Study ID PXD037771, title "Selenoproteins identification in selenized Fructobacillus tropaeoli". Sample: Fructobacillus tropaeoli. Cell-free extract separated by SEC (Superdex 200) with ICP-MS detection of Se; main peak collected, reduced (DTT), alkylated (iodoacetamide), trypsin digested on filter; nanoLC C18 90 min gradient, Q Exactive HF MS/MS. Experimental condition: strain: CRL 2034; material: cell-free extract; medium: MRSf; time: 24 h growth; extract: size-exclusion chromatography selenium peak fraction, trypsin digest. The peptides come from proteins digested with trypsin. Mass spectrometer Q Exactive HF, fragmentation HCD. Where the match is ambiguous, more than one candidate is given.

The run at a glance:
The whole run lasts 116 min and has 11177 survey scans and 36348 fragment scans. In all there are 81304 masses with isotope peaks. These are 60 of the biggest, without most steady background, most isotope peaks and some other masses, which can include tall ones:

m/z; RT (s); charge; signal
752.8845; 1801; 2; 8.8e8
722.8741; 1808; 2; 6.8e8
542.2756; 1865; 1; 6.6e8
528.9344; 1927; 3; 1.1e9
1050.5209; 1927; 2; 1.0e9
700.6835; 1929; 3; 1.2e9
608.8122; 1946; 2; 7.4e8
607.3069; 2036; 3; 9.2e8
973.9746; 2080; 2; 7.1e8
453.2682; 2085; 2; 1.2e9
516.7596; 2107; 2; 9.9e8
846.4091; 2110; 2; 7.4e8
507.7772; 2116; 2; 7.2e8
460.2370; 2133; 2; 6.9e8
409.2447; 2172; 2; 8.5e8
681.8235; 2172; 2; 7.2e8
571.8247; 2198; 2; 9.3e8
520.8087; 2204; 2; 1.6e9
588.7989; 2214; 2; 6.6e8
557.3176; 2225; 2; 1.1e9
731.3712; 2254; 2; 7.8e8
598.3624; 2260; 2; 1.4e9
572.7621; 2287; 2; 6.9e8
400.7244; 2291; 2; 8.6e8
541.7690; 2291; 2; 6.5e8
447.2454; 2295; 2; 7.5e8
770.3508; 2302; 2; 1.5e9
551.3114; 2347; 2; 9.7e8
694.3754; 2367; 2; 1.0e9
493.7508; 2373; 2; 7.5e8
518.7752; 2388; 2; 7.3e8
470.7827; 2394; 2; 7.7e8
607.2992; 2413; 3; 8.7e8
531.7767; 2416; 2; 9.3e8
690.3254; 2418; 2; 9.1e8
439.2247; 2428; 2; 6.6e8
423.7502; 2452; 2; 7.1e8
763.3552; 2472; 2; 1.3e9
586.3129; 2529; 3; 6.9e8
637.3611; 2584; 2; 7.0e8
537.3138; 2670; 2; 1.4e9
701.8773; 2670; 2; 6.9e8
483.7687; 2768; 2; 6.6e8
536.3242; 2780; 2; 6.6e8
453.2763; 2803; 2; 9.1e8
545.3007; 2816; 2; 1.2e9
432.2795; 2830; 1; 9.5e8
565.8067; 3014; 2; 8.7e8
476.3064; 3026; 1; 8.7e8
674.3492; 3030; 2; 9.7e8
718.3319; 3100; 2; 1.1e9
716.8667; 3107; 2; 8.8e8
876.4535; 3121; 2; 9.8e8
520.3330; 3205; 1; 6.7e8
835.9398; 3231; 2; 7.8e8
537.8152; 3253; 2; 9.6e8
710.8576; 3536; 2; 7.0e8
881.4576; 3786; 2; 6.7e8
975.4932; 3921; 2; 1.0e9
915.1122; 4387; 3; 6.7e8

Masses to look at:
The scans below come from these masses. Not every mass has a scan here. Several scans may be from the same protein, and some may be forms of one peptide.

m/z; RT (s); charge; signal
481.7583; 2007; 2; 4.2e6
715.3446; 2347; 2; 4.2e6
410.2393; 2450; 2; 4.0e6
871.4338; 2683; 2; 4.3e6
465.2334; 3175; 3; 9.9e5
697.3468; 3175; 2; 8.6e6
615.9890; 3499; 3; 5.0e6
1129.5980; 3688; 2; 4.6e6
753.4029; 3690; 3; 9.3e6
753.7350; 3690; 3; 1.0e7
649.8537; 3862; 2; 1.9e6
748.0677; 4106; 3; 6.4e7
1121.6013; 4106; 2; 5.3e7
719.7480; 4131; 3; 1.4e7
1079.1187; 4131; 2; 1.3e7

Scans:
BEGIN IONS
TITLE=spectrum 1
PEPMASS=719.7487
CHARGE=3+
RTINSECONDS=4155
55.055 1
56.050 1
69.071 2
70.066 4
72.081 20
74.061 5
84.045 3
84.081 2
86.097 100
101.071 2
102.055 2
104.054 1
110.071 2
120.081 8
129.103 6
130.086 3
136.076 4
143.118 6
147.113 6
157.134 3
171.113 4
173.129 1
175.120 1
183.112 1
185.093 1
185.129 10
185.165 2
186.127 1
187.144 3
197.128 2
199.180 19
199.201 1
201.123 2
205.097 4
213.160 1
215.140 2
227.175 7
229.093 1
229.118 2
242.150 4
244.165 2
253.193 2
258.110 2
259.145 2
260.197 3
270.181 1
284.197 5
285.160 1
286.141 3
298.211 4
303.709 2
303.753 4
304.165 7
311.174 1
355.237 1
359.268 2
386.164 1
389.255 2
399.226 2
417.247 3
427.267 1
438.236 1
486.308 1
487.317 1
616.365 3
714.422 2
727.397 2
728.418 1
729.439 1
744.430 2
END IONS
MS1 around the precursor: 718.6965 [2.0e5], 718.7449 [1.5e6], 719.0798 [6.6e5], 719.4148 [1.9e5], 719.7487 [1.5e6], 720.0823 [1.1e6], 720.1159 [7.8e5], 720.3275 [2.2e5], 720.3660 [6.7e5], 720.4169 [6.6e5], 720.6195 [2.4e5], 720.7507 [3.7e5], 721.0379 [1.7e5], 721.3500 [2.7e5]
Rank 1: FGVILGNGIGGLTTIQEQVIK (0.90)
Fragment assignments: 147.11 y1 +K | 74.06 y1²⁺ | 260.20 y2 +I | 359.27 y3 +V | 244.17 y4²⁺ +Q | 616.37 y5 +E | 744.43 y6 +Q | 205.10 b2 +FG | 304.17 b3 +V | 417.25 b4 +I | 129.10 y1-H2O | 130.09 y1-NH3 | 727.40 y6-NH3 | 389.26 a4 | 143.12 int. LG-CO | 171.11 int. LG | 185.17 int. VI-CO | 187.14 int. LT-CO | 197.13 int. LT-H2O | 199.18 int. IL-CO | 213.16 int. VI | 215.14 int. LT | 227.18 int. IL | 229.09 int. GNG | 242.15 int. IQ | 258.11 int. QE | 270.18 int. GVI | 284.20 int. ILG | 386.16 int. QEQ | 72.08 immonium V | 84.05 immonium E-H2O | 84.08 immonium K-NH3 | 86.10 immonium L/I | 101.07 immonium Q | 102.06 immonium E | 120.08 immonium F

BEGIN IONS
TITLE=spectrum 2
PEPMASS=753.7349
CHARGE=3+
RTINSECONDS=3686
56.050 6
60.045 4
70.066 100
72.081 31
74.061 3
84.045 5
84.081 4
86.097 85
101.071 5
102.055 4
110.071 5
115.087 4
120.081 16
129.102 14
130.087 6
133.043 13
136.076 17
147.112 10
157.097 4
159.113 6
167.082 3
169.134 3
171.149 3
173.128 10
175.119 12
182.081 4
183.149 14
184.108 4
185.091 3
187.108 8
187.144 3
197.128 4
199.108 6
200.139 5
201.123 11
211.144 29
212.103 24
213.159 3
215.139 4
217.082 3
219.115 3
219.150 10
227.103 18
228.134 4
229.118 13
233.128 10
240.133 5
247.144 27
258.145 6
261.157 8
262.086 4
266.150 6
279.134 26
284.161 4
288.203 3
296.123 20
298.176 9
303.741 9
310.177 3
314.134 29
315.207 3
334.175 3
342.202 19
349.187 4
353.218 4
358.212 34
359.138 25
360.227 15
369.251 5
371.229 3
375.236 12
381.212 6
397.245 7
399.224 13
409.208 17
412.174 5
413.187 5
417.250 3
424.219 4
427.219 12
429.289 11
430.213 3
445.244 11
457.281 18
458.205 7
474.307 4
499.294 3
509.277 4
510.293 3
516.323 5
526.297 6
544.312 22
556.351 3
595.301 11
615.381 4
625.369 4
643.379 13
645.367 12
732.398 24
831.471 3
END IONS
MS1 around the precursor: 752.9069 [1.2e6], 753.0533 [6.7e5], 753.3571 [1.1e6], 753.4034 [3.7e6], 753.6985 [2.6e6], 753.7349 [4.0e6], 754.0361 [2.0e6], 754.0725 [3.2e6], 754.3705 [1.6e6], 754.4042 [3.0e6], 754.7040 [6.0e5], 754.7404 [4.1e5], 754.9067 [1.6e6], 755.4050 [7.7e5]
Rank 1: VSPLFVPESIPNM(+15.99)VSGNVSLR as its M+1 isotope (0.99)
Fragment assignments: 175.12 y1 +R | 288.20 y2 +L | 375.24 y3 +S | 474.31 y4 +V | 645.37 y6 +GN | 732.40 y7 +S | 831.47 y8 +V | 595.30 y11²⁺ +PNM(+15.99) | 187.11 b2 +VS | 284.16 b3 +P | 397.25 b4 +L | 544.31 b5 +F | 643.38 b6 +V | 358.21 y3-NH3 | 457.28 y4-NH3 | 266.15 b3-H2O | 526.30 b5-H2O | 625.37 b6-H2O | 159.11 a2 | 369.25 a4 | 157.10 int. SP-CO | 167.08 int. SP-H2O | 169.13 int. VP-CO | 173.13 int. SI-CO | 183.15 int. PL-CO | 184.11 int. PN-CO | 185.09 int. SP | 197.13 int. VP | 199.11 int. PE-CO | 201.12 int. SI | 211.14 int. PL | 212.10 int. PN | 217.08 int. ES | 219.15 int. FV-CO | 227.10 int. PE | 247.14 int. FV | 262.09 int. NM(+15.99) | 296.12 int. PES-H2O | 298.18 int. SPL | 314.13 int. PES | 359.14 int. PNM(+15.99) | 360.23 int. LFV | 427.22 int. PESI | 445.24 int. SPLF | 458.21 int. PNM(+15.99)V | 60.05 immonium S | 70.07 immonium P | 72.08 immonium V | 84.05 immonium E-H2O | 86.10 immonium L/I | 102.06 immonium E | 120.08 immonium F

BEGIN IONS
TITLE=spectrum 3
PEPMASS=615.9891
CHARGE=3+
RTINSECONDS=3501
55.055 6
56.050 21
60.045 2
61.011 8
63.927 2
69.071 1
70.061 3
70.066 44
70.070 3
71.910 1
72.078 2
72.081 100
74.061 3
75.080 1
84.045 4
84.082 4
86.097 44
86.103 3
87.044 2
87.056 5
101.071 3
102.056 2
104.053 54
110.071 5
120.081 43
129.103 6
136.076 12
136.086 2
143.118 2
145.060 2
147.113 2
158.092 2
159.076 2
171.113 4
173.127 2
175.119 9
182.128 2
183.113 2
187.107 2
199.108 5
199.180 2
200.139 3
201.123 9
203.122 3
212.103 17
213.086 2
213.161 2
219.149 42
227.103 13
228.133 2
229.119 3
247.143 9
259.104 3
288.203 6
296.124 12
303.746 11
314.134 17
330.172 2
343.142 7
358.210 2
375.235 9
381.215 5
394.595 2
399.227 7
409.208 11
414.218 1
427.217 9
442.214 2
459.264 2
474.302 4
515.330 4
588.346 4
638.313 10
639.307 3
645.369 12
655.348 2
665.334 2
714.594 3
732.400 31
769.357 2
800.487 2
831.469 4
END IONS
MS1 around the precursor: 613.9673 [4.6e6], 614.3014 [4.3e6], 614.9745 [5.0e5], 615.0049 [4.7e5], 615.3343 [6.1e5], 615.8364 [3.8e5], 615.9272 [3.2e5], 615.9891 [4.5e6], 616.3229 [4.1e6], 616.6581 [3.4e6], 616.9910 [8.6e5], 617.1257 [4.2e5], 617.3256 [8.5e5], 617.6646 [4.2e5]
Rank 1: FVPESIPNMVSGNVSLR (0.99)
Fragment assignments: 175.12 y1 +R | 288.20 y2 +L | 375.24 y3 +S | 474.30 y4 +V | 588.35 y5 +N | 645.37 y6 +G | 732.40 y7 +S | 831.47 y8 +V | 247.14 b2 +FV | 158.09 y1-NH3 | 358.21 y3-NH3 | 655.35 b6-H2O | 219.15 a2 | 145.06 int. SG | 173.13 int. SI-CO | 183.11 int. SI-H2O | 187.11 int. VS | 199.11 int. PE-CO | 201.12 int. SI | 212.10 int. PN | 227.10 int. PE | 259.10 int. SGN | 296.12 int. PES-H2O | 314.13 int. PES | 343.14 int. PNM | 427.22 int. PESI | 442.21 int. PNMV | 638.31 int. PESIPN | 60.05 immonium S | 70.07 immonium P | 72.08 immonium V | 84.05 immonium E-H2O | 86.10 immonium L/I | 87.06 immonium N | 102.06 immonium E | 104.05 immonium M | 120.08 immonium F

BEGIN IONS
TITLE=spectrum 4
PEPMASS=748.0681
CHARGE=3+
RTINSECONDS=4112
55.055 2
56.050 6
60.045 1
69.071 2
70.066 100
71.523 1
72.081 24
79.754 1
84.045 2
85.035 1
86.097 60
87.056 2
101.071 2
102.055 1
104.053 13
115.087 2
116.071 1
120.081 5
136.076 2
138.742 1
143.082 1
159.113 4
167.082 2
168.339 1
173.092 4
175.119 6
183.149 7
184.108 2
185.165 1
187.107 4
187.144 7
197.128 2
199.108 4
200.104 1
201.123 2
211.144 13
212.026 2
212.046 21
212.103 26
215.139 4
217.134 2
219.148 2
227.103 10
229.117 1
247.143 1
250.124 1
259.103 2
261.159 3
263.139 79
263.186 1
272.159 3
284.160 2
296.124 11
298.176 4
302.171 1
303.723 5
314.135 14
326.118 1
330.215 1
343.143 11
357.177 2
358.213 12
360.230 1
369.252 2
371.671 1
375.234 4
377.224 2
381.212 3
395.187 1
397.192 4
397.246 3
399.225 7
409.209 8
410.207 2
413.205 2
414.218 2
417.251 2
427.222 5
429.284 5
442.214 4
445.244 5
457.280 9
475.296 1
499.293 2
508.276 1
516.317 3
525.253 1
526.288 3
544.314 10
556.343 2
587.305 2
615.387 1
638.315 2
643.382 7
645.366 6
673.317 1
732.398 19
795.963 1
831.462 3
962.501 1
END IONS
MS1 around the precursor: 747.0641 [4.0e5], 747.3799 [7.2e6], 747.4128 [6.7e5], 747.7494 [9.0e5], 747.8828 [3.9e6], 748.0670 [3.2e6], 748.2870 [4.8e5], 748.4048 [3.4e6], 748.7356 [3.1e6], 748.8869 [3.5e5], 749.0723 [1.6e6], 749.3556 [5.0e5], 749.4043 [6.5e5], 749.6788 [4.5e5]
Against scan 3, this peptide measures about 396.24 Da heavier. Shared peaks include that scan's y1, y3, y6, y7 and y8. Moved by the same mass: scan 3's b2 to 643.38 (b6 here).
Rank 1: VSPLFVPESIPNMVSGNVSLR (0.99)
Fragment assignments: 175.12 y1 +R | 375.23 y3 +SL | 645.37 y6 +GNV | 732.40 y7 +S | 831.46 y8 +V | 962.50 y9 +M | 587.31 y11²⁺ +PN | 187.11 b2 +VS | 284.16 b3 +P | 397.25 b4 +L | 544.31 b5 +F | 643.38 b6 +V | 358.21 y3-NH3 | 457.28 y4-NH3 | 159.11 a2 | 369.25 a4 | 516.32 a5 | 615.39 a6 | 183.15 int. PL-CO | 184.11 int. PN-CO | 197.13 int. VP | 199.11 int. PE-CO | 201.12 int. SI | 211.14 int. PL | 212.10 int. PN | 219.15 int. FV-CO | 227.10 int. PE | 247.14 int. FV | 259.10 int. SGN | 261.16 int. LF | 296.12 int. PES-H2O | 298.18 int. SPL | 314.14 int. PES | 343.14 int. PNM | 360.23 int. LFV | 413.21 int. VPES | 442.21 int. PNMV | 445.24 int. SPLF | 638.32 int. PESIPN | 60.05 immonium S | 70.07 immonium P | 72.08 immonium V | 84.05 immonium E-H2O | 86.10 immonium L/I | 87.06 immonium N | 102.06 immonium E | 104.05 immonium M | 120.08 immonium F

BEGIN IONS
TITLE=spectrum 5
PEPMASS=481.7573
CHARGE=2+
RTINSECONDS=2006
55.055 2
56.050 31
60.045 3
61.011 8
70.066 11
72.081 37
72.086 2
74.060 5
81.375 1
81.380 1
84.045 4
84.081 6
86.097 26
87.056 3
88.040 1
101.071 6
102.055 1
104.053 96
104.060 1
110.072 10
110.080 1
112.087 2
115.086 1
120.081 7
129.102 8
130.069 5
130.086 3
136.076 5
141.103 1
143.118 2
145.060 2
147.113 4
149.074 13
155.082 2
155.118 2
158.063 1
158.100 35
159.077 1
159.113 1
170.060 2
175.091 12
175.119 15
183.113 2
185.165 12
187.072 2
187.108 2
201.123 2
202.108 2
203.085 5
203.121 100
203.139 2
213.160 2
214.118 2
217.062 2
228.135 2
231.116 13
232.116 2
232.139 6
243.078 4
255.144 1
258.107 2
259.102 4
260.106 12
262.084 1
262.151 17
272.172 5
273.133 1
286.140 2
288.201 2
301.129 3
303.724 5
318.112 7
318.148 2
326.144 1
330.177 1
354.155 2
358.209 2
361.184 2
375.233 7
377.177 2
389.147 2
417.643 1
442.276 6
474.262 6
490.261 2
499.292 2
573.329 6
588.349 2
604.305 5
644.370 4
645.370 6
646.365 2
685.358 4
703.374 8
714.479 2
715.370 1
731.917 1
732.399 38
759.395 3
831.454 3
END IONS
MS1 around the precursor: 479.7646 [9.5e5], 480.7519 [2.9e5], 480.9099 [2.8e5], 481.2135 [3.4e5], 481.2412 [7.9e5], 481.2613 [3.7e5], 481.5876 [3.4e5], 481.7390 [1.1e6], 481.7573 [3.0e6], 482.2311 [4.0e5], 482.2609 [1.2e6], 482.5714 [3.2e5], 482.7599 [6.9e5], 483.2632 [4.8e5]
Against scan 3, the neutral mass is about 883.45 Da lighter. Recurring here: scan 3's y1, y2, y3, y5, y6, y7 and y8.
Rank 1: MVSGNVSLR (0.99)
Fragment assignments: 175.12 y1 +R | 288.20 y2 +L | 375.23 y3 +S | 588.35 y5 +NV | 645.37 y6 +G | 732.40 y7 +S | 831.45 y8 +V | 231.12 b2 +MV | 318.15 b3 +S | 358.21 y3-NH3 | 715.37 y7-NH3 | 203.12 a2 | 145.06 int. SG | 159.11 int. VS-CO | 183.11 int. SL-H2O | 187.11 int. VS | 201.12 int. SL | 214.12 int. NV | 259.10 int. SGN | 60.05 immonium S | 72.08 immonium V | 86.10 immonium L/I | 87.06 immonium N | 104.05 immonium M | 112.09 immonium R-NH3

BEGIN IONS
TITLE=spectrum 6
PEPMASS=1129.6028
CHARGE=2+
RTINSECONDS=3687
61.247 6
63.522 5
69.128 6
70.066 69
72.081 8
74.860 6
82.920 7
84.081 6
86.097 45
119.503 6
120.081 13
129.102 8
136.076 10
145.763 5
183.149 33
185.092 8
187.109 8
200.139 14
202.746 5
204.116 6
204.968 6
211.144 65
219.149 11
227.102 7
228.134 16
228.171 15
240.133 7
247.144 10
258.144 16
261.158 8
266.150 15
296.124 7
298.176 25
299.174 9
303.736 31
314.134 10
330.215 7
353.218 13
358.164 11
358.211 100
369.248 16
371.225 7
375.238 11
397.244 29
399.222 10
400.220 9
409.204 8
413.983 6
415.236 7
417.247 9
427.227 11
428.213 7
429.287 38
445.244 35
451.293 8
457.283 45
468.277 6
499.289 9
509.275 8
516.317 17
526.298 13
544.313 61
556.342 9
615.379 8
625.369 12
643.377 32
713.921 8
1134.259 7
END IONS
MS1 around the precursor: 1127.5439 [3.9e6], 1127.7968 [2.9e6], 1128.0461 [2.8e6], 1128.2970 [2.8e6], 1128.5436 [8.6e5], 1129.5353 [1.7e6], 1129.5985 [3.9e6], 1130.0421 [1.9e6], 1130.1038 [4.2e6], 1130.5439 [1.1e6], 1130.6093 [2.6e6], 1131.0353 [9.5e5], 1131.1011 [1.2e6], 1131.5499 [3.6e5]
Against scan 4, this peptide measures about 16.01 Da heavier. Shared peaks include scan 4's b2, b4, b5, b6 and y3.
Rank 1: VSPLFVPESIPNM(+15.99)VSGNVSLR (0.90)
Fragment assignments: 375.24 y3 +SLR | 187.11 b2 +VS | 397.24 b4 +PL | 544.31 b5 +F | 643.38 b6 +V | 358.21 y3-NH3 | 457.28 y4-NH3 | 266.15 b3-H2O | 526.30 b5-H2O | 625.37 b6-H2O | 369.25 a4 | 516.32 a5 | 183.15 int. PL-CO | 185.09 int. SP | 211.14 int. PL | 219.15 int. FV-CO | 227.10 int. PE | 247.14 int. FV | 261.16 int. LF | 296.12 int. PES-H2O | 298.18 int. SPL | 314.13 int. PES | 445.24 int. SPLF | 70.07 immonium P | 72.08 immonium V | 86.10 immonium L/I | 120.08 immonium F

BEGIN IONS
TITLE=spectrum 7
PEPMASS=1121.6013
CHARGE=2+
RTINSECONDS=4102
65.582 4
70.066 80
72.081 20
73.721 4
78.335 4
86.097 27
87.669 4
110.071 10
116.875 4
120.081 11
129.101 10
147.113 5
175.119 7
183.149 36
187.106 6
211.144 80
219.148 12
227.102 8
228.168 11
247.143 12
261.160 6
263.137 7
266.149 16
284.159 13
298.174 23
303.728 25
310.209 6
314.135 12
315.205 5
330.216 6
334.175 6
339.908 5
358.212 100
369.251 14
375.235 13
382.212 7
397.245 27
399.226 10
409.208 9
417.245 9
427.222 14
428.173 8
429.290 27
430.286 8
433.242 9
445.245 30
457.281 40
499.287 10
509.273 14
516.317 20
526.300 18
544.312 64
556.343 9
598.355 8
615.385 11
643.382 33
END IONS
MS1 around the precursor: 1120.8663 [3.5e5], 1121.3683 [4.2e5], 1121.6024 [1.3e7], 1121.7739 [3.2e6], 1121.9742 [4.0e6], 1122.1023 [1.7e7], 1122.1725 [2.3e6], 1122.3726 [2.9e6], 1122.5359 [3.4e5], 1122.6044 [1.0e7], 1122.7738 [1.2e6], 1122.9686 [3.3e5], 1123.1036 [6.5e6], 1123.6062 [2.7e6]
The same neutral mass as scan 4, at another charge and at about the same time. Recurring here: that scan's b2, b3, b4, b5, b6, y1 and y3.
Rank 1: VSPLFVPESIPNMVSGNVSLR (0.90)
Fragment assignments: 175.12 y1 +R | 375.24 y3 +SL | 187.11 b2 +VS | 284.16 b3 +P | 397.25 b4 +L | 544.31 b5 +F | 643.38 b6 +V | 358.21 y3-NH3 | 457.28 y4-NH3 | 266.15 b3-H2O | 526.30 b5-H2O | 369.25 a4 | 516.32 a5 | 615.39 a6 | 183.15 int. PL-CO | 211.14 int. PL | 219.15 int. FV-CO | 227.10 int. PE | 247.14 int. FV | 261.16 int. LF | 298.17 int. SPL | 314.14 int. PES | 445.25 int. SPLF | 70.07 immonium P | 72.08 immonium V | 86.10 immonium L/I | 120.08 immonium F

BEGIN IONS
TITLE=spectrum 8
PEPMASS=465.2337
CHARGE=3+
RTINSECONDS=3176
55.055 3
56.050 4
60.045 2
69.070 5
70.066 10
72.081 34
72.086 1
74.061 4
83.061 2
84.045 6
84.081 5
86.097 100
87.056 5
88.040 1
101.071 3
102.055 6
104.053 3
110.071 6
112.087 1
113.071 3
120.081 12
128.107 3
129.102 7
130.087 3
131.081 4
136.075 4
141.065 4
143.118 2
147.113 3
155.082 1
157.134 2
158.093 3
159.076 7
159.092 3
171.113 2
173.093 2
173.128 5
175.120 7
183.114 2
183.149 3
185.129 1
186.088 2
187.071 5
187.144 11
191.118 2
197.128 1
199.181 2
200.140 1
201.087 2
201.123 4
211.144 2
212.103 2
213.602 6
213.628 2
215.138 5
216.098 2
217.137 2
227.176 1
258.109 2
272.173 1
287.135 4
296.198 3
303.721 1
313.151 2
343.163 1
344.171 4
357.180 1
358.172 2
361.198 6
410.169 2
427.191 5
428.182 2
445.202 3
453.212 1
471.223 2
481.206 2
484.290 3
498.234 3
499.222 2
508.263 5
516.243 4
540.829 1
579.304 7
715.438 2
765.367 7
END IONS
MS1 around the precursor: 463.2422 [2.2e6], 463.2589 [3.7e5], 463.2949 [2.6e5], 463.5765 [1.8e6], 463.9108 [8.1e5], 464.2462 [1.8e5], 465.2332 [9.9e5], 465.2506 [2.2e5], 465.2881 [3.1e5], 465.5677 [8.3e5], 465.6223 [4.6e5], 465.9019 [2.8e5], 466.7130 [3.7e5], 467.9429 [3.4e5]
Rank 1: ASATNAIGEAFWR (0.99)
Fragment assignments: 175.12 y1 +R | 361.20 y2 +W | 508.26 y3 +F | 579.30 y4 +A | 765.37 y6 +GE | 159.08 b2 +AS | 445.20 b5 +ATN | 516.24 b6 +A | 158.09 y1-NH3 | 344.17 y2-NH3 | 141.07 b2-H2O | 212.10 b3-H2O | 313.15 b4-H2O | 427.19 b5-H2O | 428.18 b5-NH3 | 498.23 b6-H2O | 499.22 b6-NH3 | 131.08 a2 | 143.12 int. IG-CO | 155.08 int. AT-H2O | 157.13 int. AI-CO | 171.11 int. IG | 173.09 int. AT | 185.13 int. AI | 186.09 int. NA | 187.07 int. GE | 201.09 int. EA | 216.10 int. TN | 258.11 int. GEA | 287.14 int. ATN | 358.17 int. ATNA | 60.05 immonium S | 74.06 immonium T | 84.05 immonium E-H2O | 86.10 immonium L/I | 87.06 immonium N | 102.06 immonium E | 112.09 immonium R-NH3 | 120.08 immonium F | 159.09 immonium W

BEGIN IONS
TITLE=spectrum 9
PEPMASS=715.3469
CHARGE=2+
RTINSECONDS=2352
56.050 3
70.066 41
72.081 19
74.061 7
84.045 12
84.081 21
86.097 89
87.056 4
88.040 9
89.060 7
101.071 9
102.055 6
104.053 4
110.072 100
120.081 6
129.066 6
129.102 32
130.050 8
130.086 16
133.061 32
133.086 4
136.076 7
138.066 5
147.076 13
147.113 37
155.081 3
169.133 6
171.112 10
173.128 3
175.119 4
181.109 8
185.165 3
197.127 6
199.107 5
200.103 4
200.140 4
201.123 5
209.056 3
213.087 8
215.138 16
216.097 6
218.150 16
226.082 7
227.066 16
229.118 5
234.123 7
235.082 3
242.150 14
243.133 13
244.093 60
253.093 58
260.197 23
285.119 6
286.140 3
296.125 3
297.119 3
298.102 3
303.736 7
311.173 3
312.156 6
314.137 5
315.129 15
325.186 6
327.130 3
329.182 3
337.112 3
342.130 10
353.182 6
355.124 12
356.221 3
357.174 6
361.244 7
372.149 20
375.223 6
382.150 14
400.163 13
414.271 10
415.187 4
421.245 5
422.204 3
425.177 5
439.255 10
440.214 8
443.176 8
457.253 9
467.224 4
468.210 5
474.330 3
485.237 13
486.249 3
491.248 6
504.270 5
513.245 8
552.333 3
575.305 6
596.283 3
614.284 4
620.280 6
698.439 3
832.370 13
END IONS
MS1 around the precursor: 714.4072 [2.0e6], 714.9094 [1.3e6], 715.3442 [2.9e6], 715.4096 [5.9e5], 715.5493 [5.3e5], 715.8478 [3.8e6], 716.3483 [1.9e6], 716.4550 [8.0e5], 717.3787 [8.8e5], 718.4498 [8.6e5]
Rank 1: DQAGLLPDEGSEAK (0.99)
Fragment assignments: 147.11 y1 +K | 218.15 y2 +A | 491.25 y5 +GSE | 620.28 y6 +E | 832.37 y8 +PD | 244.09 b2 +DQ | 315.13 b3 +A | 372.15 b4 +G | 485.24 b5 +L | 129.10 y1-H2O | 130.09 y1-NH3 | 200.14 y2-H2O | 201.12 y2-NH3 | 329.18 y3-H2O | 226.08 b2-H2O | 227.07 b2-NH3 | 297.12 b3-H2O | 298.10 b3-NH3 | 355.12 b4-NH3 | 467.22 b5-H2O | 468.21 b5-NH3 | 88.04 a1 | 216.10 a2 | 242.15 int. AGL | 342.13 int. PDE | 439.26 int. LLPD | 70.07 immonium P | 84.05 immonium E-H2O | 84.08 immonium K-NH3 | 86.10 immonium L/I | 101.07 immonium Q | 102.06 immonium E

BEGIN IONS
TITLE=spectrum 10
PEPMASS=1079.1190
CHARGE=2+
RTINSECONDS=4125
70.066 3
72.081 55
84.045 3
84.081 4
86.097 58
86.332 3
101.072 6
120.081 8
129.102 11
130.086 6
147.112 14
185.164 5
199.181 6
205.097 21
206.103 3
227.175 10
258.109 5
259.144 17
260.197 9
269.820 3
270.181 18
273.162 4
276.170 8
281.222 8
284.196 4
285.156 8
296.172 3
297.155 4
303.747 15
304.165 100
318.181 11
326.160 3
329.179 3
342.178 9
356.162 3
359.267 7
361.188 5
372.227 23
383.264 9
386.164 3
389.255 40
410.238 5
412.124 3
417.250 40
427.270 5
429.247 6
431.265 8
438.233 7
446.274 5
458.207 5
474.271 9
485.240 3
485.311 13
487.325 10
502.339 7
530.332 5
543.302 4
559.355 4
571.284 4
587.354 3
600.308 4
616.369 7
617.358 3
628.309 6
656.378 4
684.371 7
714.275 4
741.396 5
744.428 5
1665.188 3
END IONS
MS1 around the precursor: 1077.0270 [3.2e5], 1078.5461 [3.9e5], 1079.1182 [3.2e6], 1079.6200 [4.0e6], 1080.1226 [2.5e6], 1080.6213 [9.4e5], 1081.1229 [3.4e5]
The same neutral mass as scan 1, at another charge. The peaks in common include scan 1's b2, b3, b4, y1, y2, y3, y5 and y6.
Rank 1: FGVILGNGIGGLTTIQEQVIK (0.99)
Fragment assignments: 147.11 y1 +K | 260.20 y2 +I | 359.27 y3 +V | 487.33 y4 +Q | 616.37 y5 +E | 744.43 y6 +Q | 205.10 b2 +FG | 304.17 b3 +V | 417.25 b4 +I | 530.33 b5 +L | 587.35 b6 +G | 129.10 y1-H2O | 130.09 y1-NH3 | 684.37 b7-NH3 | 741.40 b8-NH3 | 276.17 a3 | 389.26 a4 | 502.34 a5 | 199.18 int. IL-CO | 227.18 int. IL | 258.11 int. QE | 270.18 int. GVI | 284.20 int. ILG | 285.16 int. LGN | 329.18 int. GGLT | 342.18 int. LGNG | 383.26 int. GVIL | 386.16 int. QEQ | 72.08 immonium V | 84.05 immonium E-H2O | 84.08 immonium K-NH3 | 86.10 immonium L/I | 101.07 immonium Q | 120.08 immonium F | 206.10 b2+i

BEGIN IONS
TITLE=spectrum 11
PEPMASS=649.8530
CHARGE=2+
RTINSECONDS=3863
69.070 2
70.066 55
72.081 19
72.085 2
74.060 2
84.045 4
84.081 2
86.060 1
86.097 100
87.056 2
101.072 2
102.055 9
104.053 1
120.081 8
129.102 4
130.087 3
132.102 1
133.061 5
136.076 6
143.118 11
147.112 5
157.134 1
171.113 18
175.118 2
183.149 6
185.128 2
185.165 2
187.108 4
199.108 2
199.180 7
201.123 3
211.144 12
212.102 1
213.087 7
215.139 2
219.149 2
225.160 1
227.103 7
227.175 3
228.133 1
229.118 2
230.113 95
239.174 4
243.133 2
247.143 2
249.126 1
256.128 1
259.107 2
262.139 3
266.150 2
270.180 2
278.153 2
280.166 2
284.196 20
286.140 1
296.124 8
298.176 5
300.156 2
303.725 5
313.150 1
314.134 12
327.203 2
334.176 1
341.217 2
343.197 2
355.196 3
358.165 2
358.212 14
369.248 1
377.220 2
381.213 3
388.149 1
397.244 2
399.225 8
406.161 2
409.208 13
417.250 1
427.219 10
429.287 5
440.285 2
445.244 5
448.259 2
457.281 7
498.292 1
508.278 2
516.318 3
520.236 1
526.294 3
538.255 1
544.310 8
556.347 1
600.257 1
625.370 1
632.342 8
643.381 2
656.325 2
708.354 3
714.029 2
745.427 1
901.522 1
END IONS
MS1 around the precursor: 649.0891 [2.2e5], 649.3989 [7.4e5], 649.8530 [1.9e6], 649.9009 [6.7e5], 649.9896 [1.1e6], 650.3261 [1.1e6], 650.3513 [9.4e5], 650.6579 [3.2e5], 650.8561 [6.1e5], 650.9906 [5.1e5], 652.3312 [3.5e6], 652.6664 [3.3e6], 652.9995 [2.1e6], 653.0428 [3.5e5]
Against scan 4, this peptide measures about 943.49 Da lighter. Shared peaks include that scan's b2, b4, b5 and b6.
Rank 1: VSPLFVPESIPN (0.99)
Fragment assignments: 133.06 y1 +N | 230.11 y2 +P | 343.20 y3 +I | 656.33 y6 +PES | 187.11 b2 +VS | 397.24 b4 +PL | 544.31 b5 +F | 643.38 b6 +V | 212.10 y2-H2O | 213.09 y2-NH3 | 266.15 b3-H2O | 625.37 b6-H2O | 369.25 a4 | 516.32 a5 | 183.15 int. PL-CO | 199.11 int. PE-CO | 201.12 int. SI | 211.14 int. PL | 219.15 int. FV-CO | 227.10 int. PE | 247.14 int. FV | 280.17 int. SPL-H2O | 296.12 int. PES-H2O | 298.18 int. SPL | 314.13 int. PES | 358.21 int. PLF | 427.22 int. PESI | 445.24 int. SPLF | 457.28 int. PLFV | 70.07 immonium P | 72.08 immonium V | 84.05 immonium E-H2O | 86.10 immonium L/I | 87.06 immonium N | 102.06 immonium E | 120.08 immonium F

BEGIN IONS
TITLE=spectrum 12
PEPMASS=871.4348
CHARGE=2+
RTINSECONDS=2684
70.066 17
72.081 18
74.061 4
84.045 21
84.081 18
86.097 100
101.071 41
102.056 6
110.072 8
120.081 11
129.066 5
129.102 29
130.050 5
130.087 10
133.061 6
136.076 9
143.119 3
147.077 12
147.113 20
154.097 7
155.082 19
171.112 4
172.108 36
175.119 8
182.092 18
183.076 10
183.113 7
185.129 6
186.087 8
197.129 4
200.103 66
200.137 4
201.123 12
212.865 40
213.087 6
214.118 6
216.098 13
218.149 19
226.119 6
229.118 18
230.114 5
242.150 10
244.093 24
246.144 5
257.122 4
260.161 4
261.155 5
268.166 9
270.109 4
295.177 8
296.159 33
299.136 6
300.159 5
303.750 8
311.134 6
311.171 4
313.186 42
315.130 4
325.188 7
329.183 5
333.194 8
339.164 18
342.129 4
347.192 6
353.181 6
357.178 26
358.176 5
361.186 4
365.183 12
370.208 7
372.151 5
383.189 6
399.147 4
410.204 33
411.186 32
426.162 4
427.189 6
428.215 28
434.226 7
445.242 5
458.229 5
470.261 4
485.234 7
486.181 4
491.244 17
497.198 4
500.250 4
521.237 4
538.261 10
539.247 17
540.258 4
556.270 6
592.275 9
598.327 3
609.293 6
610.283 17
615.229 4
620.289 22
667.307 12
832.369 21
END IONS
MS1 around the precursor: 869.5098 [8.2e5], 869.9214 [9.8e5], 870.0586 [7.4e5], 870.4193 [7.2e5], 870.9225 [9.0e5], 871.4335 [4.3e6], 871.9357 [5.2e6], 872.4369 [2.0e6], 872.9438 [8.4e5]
Compared with scan 9, this peptide measures about 312.18 Da heavier. The peaks in common include scan 9's y1, y2, y5, y6 and y8. Shifted by that mass: that scan's b2 to 556.27 (b5 here).
Rank 1: QALDQAGLLPDEGSEAK (0.99)
Fragment assignments: 147.11 y1 +K | 218.15 y2 +A | 347.19 y3 +E | 434.23 y4 +S | 491.24 y5 +G | 620.29 y6 +E | 832.37 y8 +PD | 200.10 b2 +QA | 313.19 b3 +L | 428.22 b4 +D | 556.27 b5 +Q | 129.10 y1-H2O | 130.09 y1-NH3 | 200.14 y2-H2O | 201.12 y2-NH3 | 329.18 y3-H2O | 182.09 b2-H2O | 183.08 b2-NH3 | 295.18 b3-H2O | 296.16 b3-NH3 | 410.20 b4-H2O | 411.19 b4-NH3 | 538.26 b5-H2O | 539.25 b5-NH3 | 609.29 b6-H2O | 610.28 b6-NH3 | 667.31 b7-NH3 | 101.07 a1 | 172.11 a2 | 129.07 int. AG | 143.12 int. GL-CO | 171.11 int. GL | 185.13 int. AL | 213.09 int. PD | 216.10 int. DQ-CO | 229.12 int. LD | 242.15 int. AGL | 244.09 int. DQ | 257.12 int. QAG | 315.13 int. DQA | 342.13 int. PDE | 357.18 int. LDQ | 370.21 int. QAGL | 372.15 int. DQAG | 486.18 int. PDEGS | 615.23 int. PDEGSE | 70.07 immonium P | 84.05 immonium E-H2O | 84.08 immonium K-NH3 | 86.10 immonium L/I | 102.06 immonium E

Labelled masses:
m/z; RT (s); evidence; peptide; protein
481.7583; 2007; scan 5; MVSGNVSLR; 3-oxoacyl-[acyl-carrier-protein] synthase 2 (A0ABN9YS26)
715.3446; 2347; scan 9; DQAGLLPDEGSEAK; 3-oxoacyl-[acyl-carrier-protein] synthase 2 (A0ABN9YS26)
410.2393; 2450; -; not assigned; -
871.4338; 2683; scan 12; QALDQAGLLPDEGSEAK; 3-oxoacyl-[acyl-carrier-protein] synthase 2 (A0ABN9YS26)
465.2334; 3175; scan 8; ASATNAIGEAFWR; 3-oxoacyl-[acyl-carrier-protein] synthase 2 (A0ABN9YS26)
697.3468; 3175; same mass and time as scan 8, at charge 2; ASATNAIGEAFWR; 3-oxoacyl-[acyl-carrier-protein] synthase 2 (A0ABN9YS26)
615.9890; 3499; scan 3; FVPESIPNMVSGNVSLR; 3-oxoacyl-[acyl-carrier-protein] synthase 2 (A0ABN9YS26)
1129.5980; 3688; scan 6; VSPLFVPESIPNM(+15.99)VSGNVSLR; 3-oxoacyl-[acyl-carrier-protein] synthase 2 (A0ABN9YS26)
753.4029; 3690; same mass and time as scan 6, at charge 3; VSPLFVPESIPNM(+15.99)VSGNVSLR; 3-oxoacyl-[acyl-carrier-protein] synthase 2 (A0ABN9YS26)
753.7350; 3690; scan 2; VSPLFVPESIPNM(+15.99)VSGNVSLR as its M+1 isotope; 3-oxoacyl-[acyl-carrier-protein] synthase 2 (A0ABN9YS26)
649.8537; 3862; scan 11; VSPLFVPESIPN; 3-oxoacyl-[acyl-carrier-protein] synthase 2 (A0ABN9YS26)
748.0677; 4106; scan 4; VSPLFVPESIPNMVSGNVSLR; 3-oxoacyl-[acyl-carrier-protein] synthase 2 (A0ABN9YS26)
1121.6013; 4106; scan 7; VSPLFVPESIPNMVSGNVSLR; 3-oxoacyl-[acyl-carrier-protein] synthase 2 (A0ABN9YS26)
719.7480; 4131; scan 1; FGVILGNGIGGLTTIQEQVIK; 3-oxoacyl-[acyl-carrier-protein] synthase 2 (A0ABN9YS26)
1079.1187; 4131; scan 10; FGVILGNGIGGLTTIQEQVIK; 3-oxoacyl-[acyl-carrier-protein] synthase 2 (A0ABN9YS26)

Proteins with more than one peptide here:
- Scans 1, 2, 3, 4, 5, 6, 7, 8, 9, 10, 11 and 12: 8 peptides of 3-oxoacyl-[acyl-carrier-protein] synthase 2 (R53137_KAKDMLNK_00838, A0ABN9YS26). These scans cover residues 82-98, 107-127, 136-156 and 171-183 of its 416 residues.